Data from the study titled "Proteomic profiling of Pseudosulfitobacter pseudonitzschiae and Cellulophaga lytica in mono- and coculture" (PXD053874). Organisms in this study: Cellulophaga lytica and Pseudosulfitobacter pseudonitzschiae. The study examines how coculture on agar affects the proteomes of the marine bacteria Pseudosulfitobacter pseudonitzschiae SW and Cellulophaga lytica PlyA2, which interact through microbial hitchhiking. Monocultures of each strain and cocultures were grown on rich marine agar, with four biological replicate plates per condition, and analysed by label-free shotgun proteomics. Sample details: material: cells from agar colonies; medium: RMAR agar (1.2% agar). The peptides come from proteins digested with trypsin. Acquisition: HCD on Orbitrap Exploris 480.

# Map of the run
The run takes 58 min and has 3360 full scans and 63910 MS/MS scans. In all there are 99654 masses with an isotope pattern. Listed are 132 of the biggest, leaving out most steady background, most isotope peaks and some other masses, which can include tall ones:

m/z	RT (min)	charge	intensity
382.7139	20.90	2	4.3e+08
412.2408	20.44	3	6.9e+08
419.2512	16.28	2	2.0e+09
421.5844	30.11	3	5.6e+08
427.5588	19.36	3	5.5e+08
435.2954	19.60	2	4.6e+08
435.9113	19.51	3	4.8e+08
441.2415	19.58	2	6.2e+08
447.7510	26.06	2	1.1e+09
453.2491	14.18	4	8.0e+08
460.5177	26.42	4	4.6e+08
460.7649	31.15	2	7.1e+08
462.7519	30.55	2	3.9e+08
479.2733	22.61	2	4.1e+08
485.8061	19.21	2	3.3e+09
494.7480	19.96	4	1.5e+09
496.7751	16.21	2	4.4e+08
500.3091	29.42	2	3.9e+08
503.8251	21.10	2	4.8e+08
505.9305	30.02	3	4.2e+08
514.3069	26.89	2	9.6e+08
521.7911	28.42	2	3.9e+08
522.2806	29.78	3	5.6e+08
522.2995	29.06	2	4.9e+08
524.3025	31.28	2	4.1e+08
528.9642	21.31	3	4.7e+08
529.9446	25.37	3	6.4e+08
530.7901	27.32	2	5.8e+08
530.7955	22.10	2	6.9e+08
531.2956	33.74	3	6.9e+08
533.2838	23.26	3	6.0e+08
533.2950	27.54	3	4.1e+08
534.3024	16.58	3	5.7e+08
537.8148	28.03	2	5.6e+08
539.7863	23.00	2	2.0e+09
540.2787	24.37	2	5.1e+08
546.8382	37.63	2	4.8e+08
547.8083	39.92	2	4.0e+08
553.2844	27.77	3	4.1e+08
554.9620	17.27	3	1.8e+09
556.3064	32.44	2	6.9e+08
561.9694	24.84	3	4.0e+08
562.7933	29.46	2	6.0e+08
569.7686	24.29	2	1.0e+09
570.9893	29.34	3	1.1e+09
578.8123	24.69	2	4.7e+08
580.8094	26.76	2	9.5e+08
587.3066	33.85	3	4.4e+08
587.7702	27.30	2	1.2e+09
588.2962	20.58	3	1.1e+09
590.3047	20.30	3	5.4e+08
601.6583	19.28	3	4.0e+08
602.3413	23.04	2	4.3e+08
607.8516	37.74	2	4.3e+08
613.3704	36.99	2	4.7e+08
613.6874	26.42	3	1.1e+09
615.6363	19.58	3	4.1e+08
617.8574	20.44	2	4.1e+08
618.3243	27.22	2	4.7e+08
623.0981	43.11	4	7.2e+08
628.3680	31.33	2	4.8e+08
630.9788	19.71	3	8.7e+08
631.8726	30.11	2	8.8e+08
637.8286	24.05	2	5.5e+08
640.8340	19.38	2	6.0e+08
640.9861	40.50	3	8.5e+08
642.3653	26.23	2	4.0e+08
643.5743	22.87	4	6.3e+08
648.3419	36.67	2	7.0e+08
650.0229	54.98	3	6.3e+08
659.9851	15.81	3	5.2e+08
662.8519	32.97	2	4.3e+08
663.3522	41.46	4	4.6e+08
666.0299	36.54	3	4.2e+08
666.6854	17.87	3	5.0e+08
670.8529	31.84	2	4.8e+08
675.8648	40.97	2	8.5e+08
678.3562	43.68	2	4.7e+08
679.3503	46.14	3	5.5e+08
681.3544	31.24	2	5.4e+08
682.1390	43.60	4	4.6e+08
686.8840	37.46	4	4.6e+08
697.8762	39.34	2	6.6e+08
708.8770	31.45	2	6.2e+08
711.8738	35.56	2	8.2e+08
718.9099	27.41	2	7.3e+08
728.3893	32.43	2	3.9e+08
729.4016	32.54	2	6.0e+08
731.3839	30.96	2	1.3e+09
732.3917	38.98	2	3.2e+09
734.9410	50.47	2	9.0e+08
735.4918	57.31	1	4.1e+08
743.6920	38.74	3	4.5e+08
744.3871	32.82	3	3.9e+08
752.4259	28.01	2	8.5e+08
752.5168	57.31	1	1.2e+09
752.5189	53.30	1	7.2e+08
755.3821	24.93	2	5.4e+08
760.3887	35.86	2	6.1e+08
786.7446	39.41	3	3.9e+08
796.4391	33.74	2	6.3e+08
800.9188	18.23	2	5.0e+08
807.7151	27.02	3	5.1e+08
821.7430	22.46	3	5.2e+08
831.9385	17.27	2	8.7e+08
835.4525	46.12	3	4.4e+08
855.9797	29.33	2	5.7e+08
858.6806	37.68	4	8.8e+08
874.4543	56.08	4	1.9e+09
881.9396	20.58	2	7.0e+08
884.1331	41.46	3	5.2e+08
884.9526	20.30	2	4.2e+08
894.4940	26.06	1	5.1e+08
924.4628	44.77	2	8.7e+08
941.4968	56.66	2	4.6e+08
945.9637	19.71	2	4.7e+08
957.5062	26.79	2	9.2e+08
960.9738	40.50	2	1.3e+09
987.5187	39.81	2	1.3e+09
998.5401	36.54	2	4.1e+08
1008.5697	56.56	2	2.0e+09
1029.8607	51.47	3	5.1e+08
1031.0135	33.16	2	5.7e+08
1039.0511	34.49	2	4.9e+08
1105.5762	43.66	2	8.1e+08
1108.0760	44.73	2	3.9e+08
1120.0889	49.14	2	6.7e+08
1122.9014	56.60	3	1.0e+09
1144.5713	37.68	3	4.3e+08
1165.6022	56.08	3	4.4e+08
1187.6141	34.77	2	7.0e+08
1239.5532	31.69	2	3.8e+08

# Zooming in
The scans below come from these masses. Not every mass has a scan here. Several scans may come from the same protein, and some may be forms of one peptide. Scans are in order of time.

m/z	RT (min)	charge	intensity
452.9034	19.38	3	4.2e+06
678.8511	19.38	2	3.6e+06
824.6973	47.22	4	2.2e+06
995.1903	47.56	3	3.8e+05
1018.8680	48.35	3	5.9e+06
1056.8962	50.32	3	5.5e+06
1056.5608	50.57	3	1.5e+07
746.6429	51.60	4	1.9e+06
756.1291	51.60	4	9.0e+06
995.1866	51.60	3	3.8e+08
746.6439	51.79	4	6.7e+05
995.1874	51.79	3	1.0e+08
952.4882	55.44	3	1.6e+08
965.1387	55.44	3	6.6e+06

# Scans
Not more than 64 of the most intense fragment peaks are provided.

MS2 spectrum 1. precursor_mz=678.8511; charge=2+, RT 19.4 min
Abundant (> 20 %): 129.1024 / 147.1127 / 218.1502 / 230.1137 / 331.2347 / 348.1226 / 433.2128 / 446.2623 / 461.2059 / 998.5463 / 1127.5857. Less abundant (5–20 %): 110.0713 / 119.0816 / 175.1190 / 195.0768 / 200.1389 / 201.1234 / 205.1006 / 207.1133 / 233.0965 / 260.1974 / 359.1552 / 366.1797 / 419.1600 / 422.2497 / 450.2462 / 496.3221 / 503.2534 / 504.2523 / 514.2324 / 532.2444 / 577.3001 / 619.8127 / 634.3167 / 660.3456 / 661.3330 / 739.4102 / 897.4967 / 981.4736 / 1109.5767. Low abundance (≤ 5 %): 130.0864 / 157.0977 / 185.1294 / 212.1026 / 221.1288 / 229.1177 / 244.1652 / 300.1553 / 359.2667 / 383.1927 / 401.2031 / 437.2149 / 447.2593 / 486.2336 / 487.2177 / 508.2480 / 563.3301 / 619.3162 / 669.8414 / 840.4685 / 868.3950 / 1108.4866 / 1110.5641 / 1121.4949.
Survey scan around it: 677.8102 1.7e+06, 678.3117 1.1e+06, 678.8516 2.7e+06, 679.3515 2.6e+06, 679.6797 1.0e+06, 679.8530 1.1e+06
Assigned peaks: y1 +K 147.1127, y2 +I 260.1974, y3 +V 359.2667, y4 +H 496.3221, y7 +TGW 840.4685, y8 +G 897.4967, y9 +T 998.5463, y10 +E 1127.5857, b2 +TQ 230.1137, b3 +E 359.1552, y1-H2O 129.1024, y1-NH3 130.0864, y10-H2O 1109.5767, y10-NH3 1110.5641, y11-H2O++ 619.3162, y11-NH3++ 619.8127, b2-H2O 212.1026, parent-H2O++ 669.8414, imm. H 110.0713
Ranking:
  TQETGTGWHVIK, probability 0.99

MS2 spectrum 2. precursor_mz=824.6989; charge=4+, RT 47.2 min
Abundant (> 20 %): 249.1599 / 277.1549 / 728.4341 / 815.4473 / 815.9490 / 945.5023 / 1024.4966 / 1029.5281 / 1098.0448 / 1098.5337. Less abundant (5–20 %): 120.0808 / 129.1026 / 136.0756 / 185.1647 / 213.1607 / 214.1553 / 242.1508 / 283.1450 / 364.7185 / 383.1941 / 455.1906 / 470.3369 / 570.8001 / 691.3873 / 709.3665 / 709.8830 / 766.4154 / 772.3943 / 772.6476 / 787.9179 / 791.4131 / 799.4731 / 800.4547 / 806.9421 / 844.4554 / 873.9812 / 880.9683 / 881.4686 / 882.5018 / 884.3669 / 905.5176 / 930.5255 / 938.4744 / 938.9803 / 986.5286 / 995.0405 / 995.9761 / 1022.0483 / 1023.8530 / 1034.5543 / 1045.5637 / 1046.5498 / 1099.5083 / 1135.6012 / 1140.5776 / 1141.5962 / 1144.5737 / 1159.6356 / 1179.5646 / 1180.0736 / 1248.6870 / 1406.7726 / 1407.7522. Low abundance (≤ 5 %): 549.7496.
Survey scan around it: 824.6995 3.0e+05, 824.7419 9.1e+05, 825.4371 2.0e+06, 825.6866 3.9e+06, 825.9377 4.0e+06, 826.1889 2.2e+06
Assigned peaks: y9 945.5023, y10 +T 1046.5498, y11 +I 1159.6356, y15++ 787.9179, y16++ +I 844.4554, y19++ +GNI 986.5286, y20++ +A 1022.0483, y25+++ 881.4686, b8 882.5018, b10 +EE 1140.5776, b10++ 570.8001, y1-H2O 129.1026, y10-NH3 1029.5281, b7-NH3 766.4154, b17-H2O++ 880.9683
Ranking:
  LAKNLNEVEEIAGNIIGMNLITPQTSAEGKK, probability 0.90

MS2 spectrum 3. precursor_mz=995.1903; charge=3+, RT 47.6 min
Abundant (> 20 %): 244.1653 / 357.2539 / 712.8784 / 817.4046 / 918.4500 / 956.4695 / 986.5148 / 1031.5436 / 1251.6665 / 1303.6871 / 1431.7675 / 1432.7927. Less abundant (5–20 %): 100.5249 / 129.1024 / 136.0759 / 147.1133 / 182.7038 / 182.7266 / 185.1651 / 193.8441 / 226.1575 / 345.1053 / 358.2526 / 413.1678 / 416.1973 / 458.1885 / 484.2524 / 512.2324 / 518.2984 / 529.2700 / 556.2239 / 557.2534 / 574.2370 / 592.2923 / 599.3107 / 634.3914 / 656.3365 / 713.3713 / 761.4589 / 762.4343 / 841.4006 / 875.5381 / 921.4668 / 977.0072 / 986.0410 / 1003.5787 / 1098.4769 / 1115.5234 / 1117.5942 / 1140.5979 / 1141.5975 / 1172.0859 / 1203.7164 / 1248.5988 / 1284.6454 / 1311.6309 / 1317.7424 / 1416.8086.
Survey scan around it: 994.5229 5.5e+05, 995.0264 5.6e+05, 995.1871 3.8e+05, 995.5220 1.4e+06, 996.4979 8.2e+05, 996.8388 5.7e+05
Assigned peaks: y1 +K 147.1133, y6 592.2923, y8 +PQ 817.4046, y9 +T 918.4500, y10 +I 1031.5436, b5 599.3107, b8 +VEE 956.4695, b10 +IA 1140.5979, b12 +GN 1311.6309, b12++ 656.3365, b13++ +I 712.8784, b18++ 977.0072, y1-H2O 129.1024, internal-IGMN 416.1973, b10 isotope 1141.5975
Ranking:
  KNLNEVEEIAGNIIGMNLITPQTSAEGK, probability 0.90

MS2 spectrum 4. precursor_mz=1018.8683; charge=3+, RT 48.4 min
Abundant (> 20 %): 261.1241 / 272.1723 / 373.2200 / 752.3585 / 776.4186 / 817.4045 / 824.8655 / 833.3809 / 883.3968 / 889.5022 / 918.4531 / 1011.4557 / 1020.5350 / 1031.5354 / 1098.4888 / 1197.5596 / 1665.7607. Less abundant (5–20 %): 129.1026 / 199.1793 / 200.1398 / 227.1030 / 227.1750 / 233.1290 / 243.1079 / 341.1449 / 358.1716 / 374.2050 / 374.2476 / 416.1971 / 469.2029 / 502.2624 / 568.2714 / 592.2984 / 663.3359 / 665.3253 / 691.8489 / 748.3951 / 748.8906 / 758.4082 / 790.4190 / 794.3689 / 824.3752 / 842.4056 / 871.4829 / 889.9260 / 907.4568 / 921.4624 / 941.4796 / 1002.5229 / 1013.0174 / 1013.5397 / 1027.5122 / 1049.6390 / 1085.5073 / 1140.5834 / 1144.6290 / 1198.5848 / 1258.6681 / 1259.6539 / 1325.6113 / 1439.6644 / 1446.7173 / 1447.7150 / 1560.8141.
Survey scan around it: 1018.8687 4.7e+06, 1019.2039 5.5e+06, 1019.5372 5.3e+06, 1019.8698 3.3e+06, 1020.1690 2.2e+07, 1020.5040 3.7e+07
Relative to scan 3, the neutral mass is about 71.03 Da heavier. Shared peaks include that scan's y6, y8, y9 and y10. Moved by the same mass, divided by the ion's charge: scan 3's b8 to 1027.5122 (b9 here), b12++ to 691.8489 (b13++ here), b13++ to 748.3951 (b14++ here).
Assigned peaks: y6 592.2984, y8 +PQ 817.4045, y9 +T 918.4531, y10 +I 1031.5354, y11 +L 1144.6290, y12 +N 1258.6681, y14 +GM 1446.7173, b2 +AK 200.1398, b9 1027.5122, b10 +I 1140.5834, b13++ +AGN 691.8489, b14++ +I 748.3951, y1-H2O 129.1026, y10-H2O 1013.5397, b14++ isotope 748.8906, y14 isotope 1447.7150
Ranking:
  AKNLNEVEEIAGNIIGMNLITPQTSAEGK, probability 0.90

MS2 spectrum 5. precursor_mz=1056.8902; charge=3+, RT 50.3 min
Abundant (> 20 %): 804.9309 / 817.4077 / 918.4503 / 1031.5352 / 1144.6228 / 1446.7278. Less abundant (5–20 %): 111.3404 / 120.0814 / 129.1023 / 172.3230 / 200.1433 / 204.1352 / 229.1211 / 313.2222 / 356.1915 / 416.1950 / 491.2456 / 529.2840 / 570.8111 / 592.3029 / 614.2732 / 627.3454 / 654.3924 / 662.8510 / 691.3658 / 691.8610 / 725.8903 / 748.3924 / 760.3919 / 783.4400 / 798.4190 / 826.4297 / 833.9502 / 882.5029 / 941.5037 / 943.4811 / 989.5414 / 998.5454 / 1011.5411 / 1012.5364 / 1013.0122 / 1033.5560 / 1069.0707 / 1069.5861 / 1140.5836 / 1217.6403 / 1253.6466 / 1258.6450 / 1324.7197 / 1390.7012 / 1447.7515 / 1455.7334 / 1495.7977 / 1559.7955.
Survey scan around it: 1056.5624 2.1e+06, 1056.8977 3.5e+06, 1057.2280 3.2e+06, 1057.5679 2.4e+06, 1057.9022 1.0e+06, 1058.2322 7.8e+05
Assigned peaks: y2 +GK 204.1352, y5 +SAE 491.2456, y6 +T 592.3029, y8 +PQ 817.4077, y9 +T 918.4503, y10 +I 1031.5352, y11 +L 1144.6228, y12 +N 1258.6450, y14 +GM 1446.7278, y15 +I 1559.7955, b3 +LAK 313.2222, b6 +NLN 654.3924, b7 +E 783.4400, b8 +V 882.5029, b9 +E 1011.5411, b10 +E 1140.5836, b11++ +I 627.3454, b12 +A 1324.7197, b12++ 662.8510, b13++ +G 691.3658, b14 +N 1495.7977, b14++ 748.3924, b15++ +I 804.9309, b19++ 1012.5364, b20++ +L 1069.0707, y1-H2O 129.1023, internal-IAGN 356.1915, internal-IGMN 416.1950, internal-PQTSAE 614.2732, b13++ isotope 691.8610
Ranking:
  LAKNLNEVEEIAGNIIGMNLITPQTSAEGK with an M+1 precursor, probability 0.90

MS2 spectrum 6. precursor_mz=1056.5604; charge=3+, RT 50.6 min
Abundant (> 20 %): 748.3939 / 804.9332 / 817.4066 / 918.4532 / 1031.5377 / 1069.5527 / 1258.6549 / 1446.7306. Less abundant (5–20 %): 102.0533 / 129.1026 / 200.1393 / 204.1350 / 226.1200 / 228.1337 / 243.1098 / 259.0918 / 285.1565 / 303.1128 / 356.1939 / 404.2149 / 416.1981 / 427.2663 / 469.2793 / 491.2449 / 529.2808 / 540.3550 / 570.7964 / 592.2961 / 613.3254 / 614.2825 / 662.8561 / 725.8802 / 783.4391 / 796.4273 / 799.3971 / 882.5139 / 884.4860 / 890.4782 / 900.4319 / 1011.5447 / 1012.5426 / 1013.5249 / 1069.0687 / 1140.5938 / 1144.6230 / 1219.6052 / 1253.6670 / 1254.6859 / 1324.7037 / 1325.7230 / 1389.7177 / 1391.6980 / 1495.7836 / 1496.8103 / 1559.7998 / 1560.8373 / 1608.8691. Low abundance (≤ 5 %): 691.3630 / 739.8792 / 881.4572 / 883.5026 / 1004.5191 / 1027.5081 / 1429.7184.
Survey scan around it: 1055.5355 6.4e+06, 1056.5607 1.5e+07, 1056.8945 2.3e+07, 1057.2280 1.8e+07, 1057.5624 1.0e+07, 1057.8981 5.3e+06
Compared with scan 4, this peptide measures about 113.08 Da heavier. The peaks in common include that scan's y6, y8, y9, y10, y11, y12 and y14. Moved by the same mass, divided by the ion's charge: scan 4's b9 to 1140.5938 (b10 here), b10 to 1253.6670 (b11 here), b13++ to 748.3939 (b14++ here), b14++ to 804.9332 (b15++ here).
Assigned peaks: y2 +GK 204.1350, y4 +AE 404.2149, y5 +S 491.2449, y6 +T 592.2961, y8 +PQ 817.4066, y9 +T 918.4532, y10 +I 1031.5377, y11 +L 1144.6230, y12 +N 1258.6549, y13 +M 1389.7177, y14 +G 1446.7306, y15 +I 1559.7998, b4 427.2663, b5 +L 540.3550, b7 +NE 783.4391, b8 +V 882.5139, b9 +E 1011.5447, b10 +E 1140.5938, b10++ 570.7964, b11 +I 1253.6670, b12 +A 1324.7037, b12++ 662.8561, b13++ +G 691.3630, b14 +N 1495.7836, b14++ 748.3939, b15 +I 1608.8691, b15++ 804.9332, b19++ 1012.5426, b20++ +L 1069.0687, y1-H2O 129.1026, y8-H2O 799.3971, y9-H2O 900.4319, y10-H2O 1013.5249, y14-NH3 1429.7184, b14-NH3++ 739.8792, b15-NH3++ 796.4273, b17-NH3++ 881.4572, internal-AK 200.1393, internal-PQ 226.1200, internal-NL 228.1337, internal-AGN 243.1098, internal-EE 259.0918, internal-GNI 285.1565, internal-GMN 303.1128, internal-IAGN 356.1939, internal-IGMN 416.1981, internal-PQTSAE 614.2825
Ranking:
  LAKNLNEVEEIAGNIIGMNLITPQTSAEGK, probability 0.99

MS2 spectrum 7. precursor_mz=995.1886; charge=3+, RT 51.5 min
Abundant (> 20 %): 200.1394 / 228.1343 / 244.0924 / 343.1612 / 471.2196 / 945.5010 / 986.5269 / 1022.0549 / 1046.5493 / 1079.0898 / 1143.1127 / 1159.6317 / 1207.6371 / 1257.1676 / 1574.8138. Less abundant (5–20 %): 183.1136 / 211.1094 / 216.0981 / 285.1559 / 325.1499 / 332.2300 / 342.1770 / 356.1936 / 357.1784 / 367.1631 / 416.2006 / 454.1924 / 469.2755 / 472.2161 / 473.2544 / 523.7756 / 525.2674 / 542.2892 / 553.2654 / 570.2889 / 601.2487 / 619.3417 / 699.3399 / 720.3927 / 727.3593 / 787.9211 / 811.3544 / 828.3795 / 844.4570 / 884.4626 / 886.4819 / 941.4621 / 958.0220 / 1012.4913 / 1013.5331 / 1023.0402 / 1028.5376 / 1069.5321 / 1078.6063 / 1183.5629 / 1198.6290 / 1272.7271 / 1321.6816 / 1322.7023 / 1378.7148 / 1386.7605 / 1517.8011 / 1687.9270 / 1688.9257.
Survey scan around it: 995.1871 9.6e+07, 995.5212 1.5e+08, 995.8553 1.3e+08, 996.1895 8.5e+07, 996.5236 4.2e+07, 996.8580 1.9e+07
Compared with scan 2, the neutral mass is about 312.22 Da lighter. The peaks in common include that scan's y9, y10, y11, y15++, y16++, y19++ and y20++. Moved by the same mass: scan 2's b8 to 570.2889 (b5 here).
Assigned peaks: y3 +GKK 332.2300, y6 +SAE 619.3417, y7 +T 720.3927, y9 +PQ 945.5010, y9++ 473.2544, y10 +T 1046.5493, y10++ 523.7756, y11 +I 1159.6317, y12 +L 1272.7271, y13 +N 1386.7605, y14 +M 1517.8011, y15 +G 1574.8138, y15++ 787.9211, y16 +I 1687.9270, y16++ 844.4570, y18++ +NI 958.0220, y19++ +G 986.5269, y20++ +A 1022.0549, y22++ +EI 1143.1127, y23++ +E 1207.6371, y24++ +V 1257.1676, y25++ +E 1321.6816, y26++ +N 1378.7148, b2 +NL 228.1343, b3 +N 342.1770, b4 +E 471.2196, b5 +V 570.2889, b6 +E 699.3399, b7 +E 828.3795, b8 +I 941.4621, b9 +A 1012.4913, b11 +GN 1183.5629, y10-H2O 1028.5376, y20-NH3++ 1013.5331, y23-H2O++ 1198.6290, b2-NH3 211.1094, b3-NH3 325.1499, b4-NH3 454.1924, b5-NH3 553.2654, b7-NH3 811.3544, a2 200.1394, internal-NE-CO 216.0981, internal-NE 244.0924, internal-GNI 285.1559, internal-NEV 343.1612, internal-IAGN 356.1936, internal-LNE 357.1784, y16 isotope 1688.9257
Ranking:
  NLNEVEEIAGNIIGMNLITPQTSAEGKK, probability 0.99

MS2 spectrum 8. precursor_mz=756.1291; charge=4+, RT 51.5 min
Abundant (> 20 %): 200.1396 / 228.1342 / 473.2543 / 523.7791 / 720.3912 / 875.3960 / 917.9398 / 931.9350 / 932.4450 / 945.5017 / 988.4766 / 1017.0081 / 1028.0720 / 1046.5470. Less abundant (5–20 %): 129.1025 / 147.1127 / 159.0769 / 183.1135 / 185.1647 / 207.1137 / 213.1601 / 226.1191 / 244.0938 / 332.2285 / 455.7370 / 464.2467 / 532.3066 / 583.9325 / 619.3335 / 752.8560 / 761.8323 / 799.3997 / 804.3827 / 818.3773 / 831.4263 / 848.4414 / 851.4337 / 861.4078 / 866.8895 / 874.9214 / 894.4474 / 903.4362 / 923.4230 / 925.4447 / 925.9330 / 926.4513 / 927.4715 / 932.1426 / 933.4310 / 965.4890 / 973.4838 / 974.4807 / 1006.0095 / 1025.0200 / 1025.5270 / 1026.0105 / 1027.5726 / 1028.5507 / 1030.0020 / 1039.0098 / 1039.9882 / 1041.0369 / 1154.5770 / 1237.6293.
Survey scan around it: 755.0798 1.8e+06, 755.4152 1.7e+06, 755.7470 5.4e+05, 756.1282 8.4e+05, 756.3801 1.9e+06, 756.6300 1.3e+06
Assigned peaks: y1 +K 147.1127, y3 +GK 332.2285, y5 +AE 532.3066, y6 +S 619.3335, y7 +T 720.3912, y8 +Q 848.4414, y9 +P 945.5017, y9++ 473.2543, y10 +T 1046.5470, y10++ 523.7791, b2 +NL 228.1342, y1-H2O 129.1025, y8-NH3 831.4263, y9-H2O++ 464.2467, y10-H2O 1028.5507, a2 200.1396
Ranking:
  NLNEVEEIAGNIIGMNLITPQTSAEGKK with a calcium ion in place of two protons (+37.947 Da); the site is not settled, probability 0.40

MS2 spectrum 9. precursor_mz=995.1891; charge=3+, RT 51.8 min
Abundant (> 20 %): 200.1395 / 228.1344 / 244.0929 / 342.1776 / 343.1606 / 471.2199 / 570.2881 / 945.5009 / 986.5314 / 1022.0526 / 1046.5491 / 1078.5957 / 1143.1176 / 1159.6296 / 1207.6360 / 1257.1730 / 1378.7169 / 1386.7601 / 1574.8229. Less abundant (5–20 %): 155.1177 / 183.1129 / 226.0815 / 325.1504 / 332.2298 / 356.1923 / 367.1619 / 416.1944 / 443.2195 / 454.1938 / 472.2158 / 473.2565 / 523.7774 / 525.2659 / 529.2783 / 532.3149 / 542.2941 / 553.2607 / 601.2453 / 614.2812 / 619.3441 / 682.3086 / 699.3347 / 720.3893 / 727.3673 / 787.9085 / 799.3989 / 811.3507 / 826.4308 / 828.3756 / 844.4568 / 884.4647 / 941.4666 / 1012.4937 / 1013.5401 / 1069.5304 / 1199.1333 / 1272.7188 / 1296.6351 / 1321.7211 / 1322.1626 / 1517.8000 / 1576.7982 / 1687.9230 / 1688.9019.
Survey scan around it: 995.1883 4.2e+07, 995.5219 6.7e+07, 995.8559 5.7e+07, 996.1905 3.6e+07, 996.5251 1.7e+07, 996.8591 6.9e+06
The same precursor as scan 7 and at about the same time. Recurring here: that scan's y16, y16++, y19++, y20++, y22++, y23++, y24++ and y26++.
Assigned peaks: y3 +GKK 332.2298, y5 +AE 532.3149, y6 +S 619.3441, y7 +T 720.3893, y9 +PQ 945.5009, y9++ 473.2565, y10 +T 1046.5491, y10++ 523.7774, y11 +I 1159.6296, y12 +L 1272.7188, y13 +N 1386.7601, y14 +M 1517.8000, y15 +G 1574.8229, y15++ 787.9085, y16 +I 1687.9230, y16++ 844.4568, y19++ +GNI 986.5314, y20++ +A 1022.0526, y21++ +I 1078.5957, y22++ +E 1143.1176, y23++ +E 1207.6360, y24++ +V 1257.1730, y26++ +NE 1378.7169, b2 +NL 228.1344, b3 +N 342.1776, b4 +E 471.2199, b5 +V 570.2881, b6 +E 699.3347, b7 +E 828.3756, b8 +I 941.4666, b9 +A 1012.4937, b12 +GNI 1296.6351, y20-NH3++ 1013.5401, y23-NH3++ 1199.1333, b3-NH3 325.1504, b4-NH3 454.1938, b5-NH3 553.2607, b6-NH3 682.3086, b7-NH3 811.3507, a2 200.1395, a5 542.2941, internal-NE-H2O 226.0815, internal-NE 244.0929, internal-NEV 343.1606, internal-IAGN 356.1923, internal-IGMN 416.1944, internal-PQTSAE 614.2812
Ranking:
  NLNEVEEIAGNIIGMNLITPQTSAEGKK, probability 0.99

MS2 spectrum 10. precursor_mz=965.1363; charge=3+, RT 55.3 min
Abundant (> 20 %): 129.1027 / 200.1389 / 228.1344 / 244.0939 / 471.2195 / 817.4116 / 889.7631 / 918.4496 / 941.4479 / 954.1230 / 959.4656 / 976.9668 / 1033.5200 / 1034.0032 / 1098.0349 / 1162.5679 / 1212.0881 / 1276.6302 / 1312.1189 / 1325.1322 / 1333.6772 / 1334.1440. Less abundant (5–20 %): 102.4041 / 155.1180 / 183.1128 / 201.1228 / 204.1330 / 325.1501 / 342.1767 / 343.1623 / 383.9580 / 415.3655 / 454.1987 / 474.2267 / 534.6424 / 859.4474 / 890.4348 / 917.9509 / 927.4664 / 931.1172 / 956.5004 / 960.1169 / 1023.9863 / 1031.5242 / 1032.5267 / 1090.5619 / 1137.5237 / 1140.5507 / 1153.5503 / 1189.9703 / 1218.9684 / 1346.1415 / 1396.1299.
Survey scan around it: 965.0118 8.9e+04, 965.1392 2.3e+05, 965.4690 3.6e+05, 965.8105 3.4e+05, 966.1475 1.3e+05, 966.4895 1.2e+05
Assigned peaks: nothing assigned
Ranking: unidentified

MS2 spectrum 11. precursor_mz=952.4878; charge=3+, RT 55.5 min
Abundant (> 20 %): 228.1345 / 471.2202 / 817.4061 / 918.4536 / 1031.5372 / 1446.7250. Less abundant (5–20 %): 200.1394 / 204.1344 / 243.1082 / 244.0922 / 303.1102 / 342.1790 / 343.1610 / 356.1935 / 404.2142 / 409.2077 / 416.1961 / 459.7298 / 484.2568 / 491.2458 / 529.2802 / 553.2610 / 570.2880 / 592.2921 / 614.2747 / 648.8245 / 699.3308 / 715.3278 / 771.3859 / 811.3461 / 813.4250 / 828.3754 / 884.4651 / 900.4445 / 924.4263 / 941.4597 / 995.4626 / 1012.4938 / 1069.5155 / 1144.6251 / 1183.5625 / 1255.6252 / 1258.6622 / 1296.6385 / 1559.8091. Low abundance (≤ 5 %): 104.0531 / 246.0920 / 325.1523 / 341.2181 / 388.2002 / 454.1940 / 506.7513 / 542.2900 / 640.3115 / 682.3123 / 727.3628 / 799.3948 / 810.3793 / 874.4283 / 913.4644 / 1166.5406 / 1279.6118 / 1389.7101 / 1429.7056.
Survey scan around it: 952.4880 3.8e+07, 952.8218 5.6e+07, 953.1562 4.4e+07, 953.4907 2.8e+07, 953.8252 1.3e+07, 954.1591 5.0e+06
Compared with scan 7, the neutral mass is about 128.10 Da lighter. Recurring here: scan 7's b3, b4, b5, b6, b7, b8, b9 and b11. Shifted by that mass, divided by the ion's charge: that scan's y3 to 204.1344 (y2 here), y6 to 491.2458 (y5 here), y7 to 592.2921 (y6 here), y9 to 817.4061 (y8 here), y9++ to 409.2077 (y8++ here).
Assigned peaks: y2 +GK 204.1344, y4 +AE 404.2142, y5 +S 491.2458, y6 +T 592.2921, y8 +PQ 817.4061, y8++ 409.2077, y9 +T 918.4536, y9++ 459.7298, y10 +I 1031.5372, y11 +L 1144.6251, y12 +N 1258.6622, y13 +M 1389.7101, y14 +G 1446.7250, y15 +I 1559.8091, b2 +NL 228.1345, b3 +N 342.1790, b4 +E 471.2202, b5 +V 570.2880, b6 +E 699.3308, b7 +E 828.3754, b8 +I 941.4597, b9 +A 1012.4938, b10 +G 1069.5155, b11 +N 1183.5625, b12 +I 1296.6385, y8-H2O 799.3948, y9-H2O 900.4445, y14-NH3 1429.7056, b3-NH3 325.1523, b4-NH3 454.1940, b5-NH3 553.2610, b7-NH3 811.3461, b8-NH3 924.4263, b9-NH3 995.4626, b11-NH3 1166.5406, b12-NH3 1279.6118, a2 200.1394, a5 542.2900, a8 913.4644, internal-AGN 243.1082, internal-NE 244.0922, internal-MN 246.0920, internal-GMN 303.1102, internal-NII 341.2181, internal-NEV 343.1610, internal-IAGN 356.1935, internal-IGMN 416.1961, internal-PQTSAE 614.2747, imm. M 104.0531
Ranking:
  NLNEVEEIAGNIIGMNLITPQTSAEGK, probability 0.99

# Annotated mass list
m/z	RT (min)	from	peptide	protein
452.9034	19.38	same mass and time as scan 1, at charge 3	TQETGTGWHVIK	sucC
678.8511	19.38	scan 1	TQETGTGWHVIK	sucC
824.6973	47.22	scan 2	LAKNLNEVEEIAGNIIGMNLITPQTSAEGKK	sucC
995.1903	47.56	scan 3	KNLNEVEEIAGNIIGMNLITPQTSAEGK	sucC
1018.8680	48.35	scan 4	AKNLNEVEEIAGNIIGMNLITPQTSAEGK	sucC
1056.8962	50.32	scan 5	LAKNLNEVEEIAGNIIGMNLITPQTSAEGK with an M+1 precursor	sucC
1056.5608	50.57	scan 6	LAKNLNEVEEIAGNIIGMNLITPQTSAEGK	sucC
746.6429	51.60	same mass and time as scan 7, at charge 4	NLNEVEEIAGNIIGMNLITPQTSAEGKK	sucC
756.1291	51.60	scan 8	NLNEVEEIAGNIIGMNLITPQTSAEGKK with a calcium ion in place of two protons (+37.947 Da) (unlocalised) (only a guess)	sucC, if the peptide is right
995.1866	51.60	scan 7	NLNEVEEIAGNIIGMNLITPQTSAEGKK	sucC
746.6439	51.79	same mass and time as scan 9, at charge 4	NLNEVEEIAGNIIGMNLITPQTSAEGKK	sucC
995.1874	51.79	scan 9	NLNEVEEIAGNIIGMNLITPQTSAEGKK	sucC
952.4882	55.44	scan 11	NLNEVEEIAGNIIGMNLITPQTSAEGK	sucC
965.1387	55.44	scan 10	unassigned	-

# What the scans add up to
- Scans 1, 2, 3, 4, 5, 6, 7, 9 and 11: 7 peptides of Succinate--CoA ligase [ADP-forming] subunit beta (sucC, F0RFX9). These scans cover residues 39-50 and 66-96 of its 396 residues. Scan 8 may belong here too.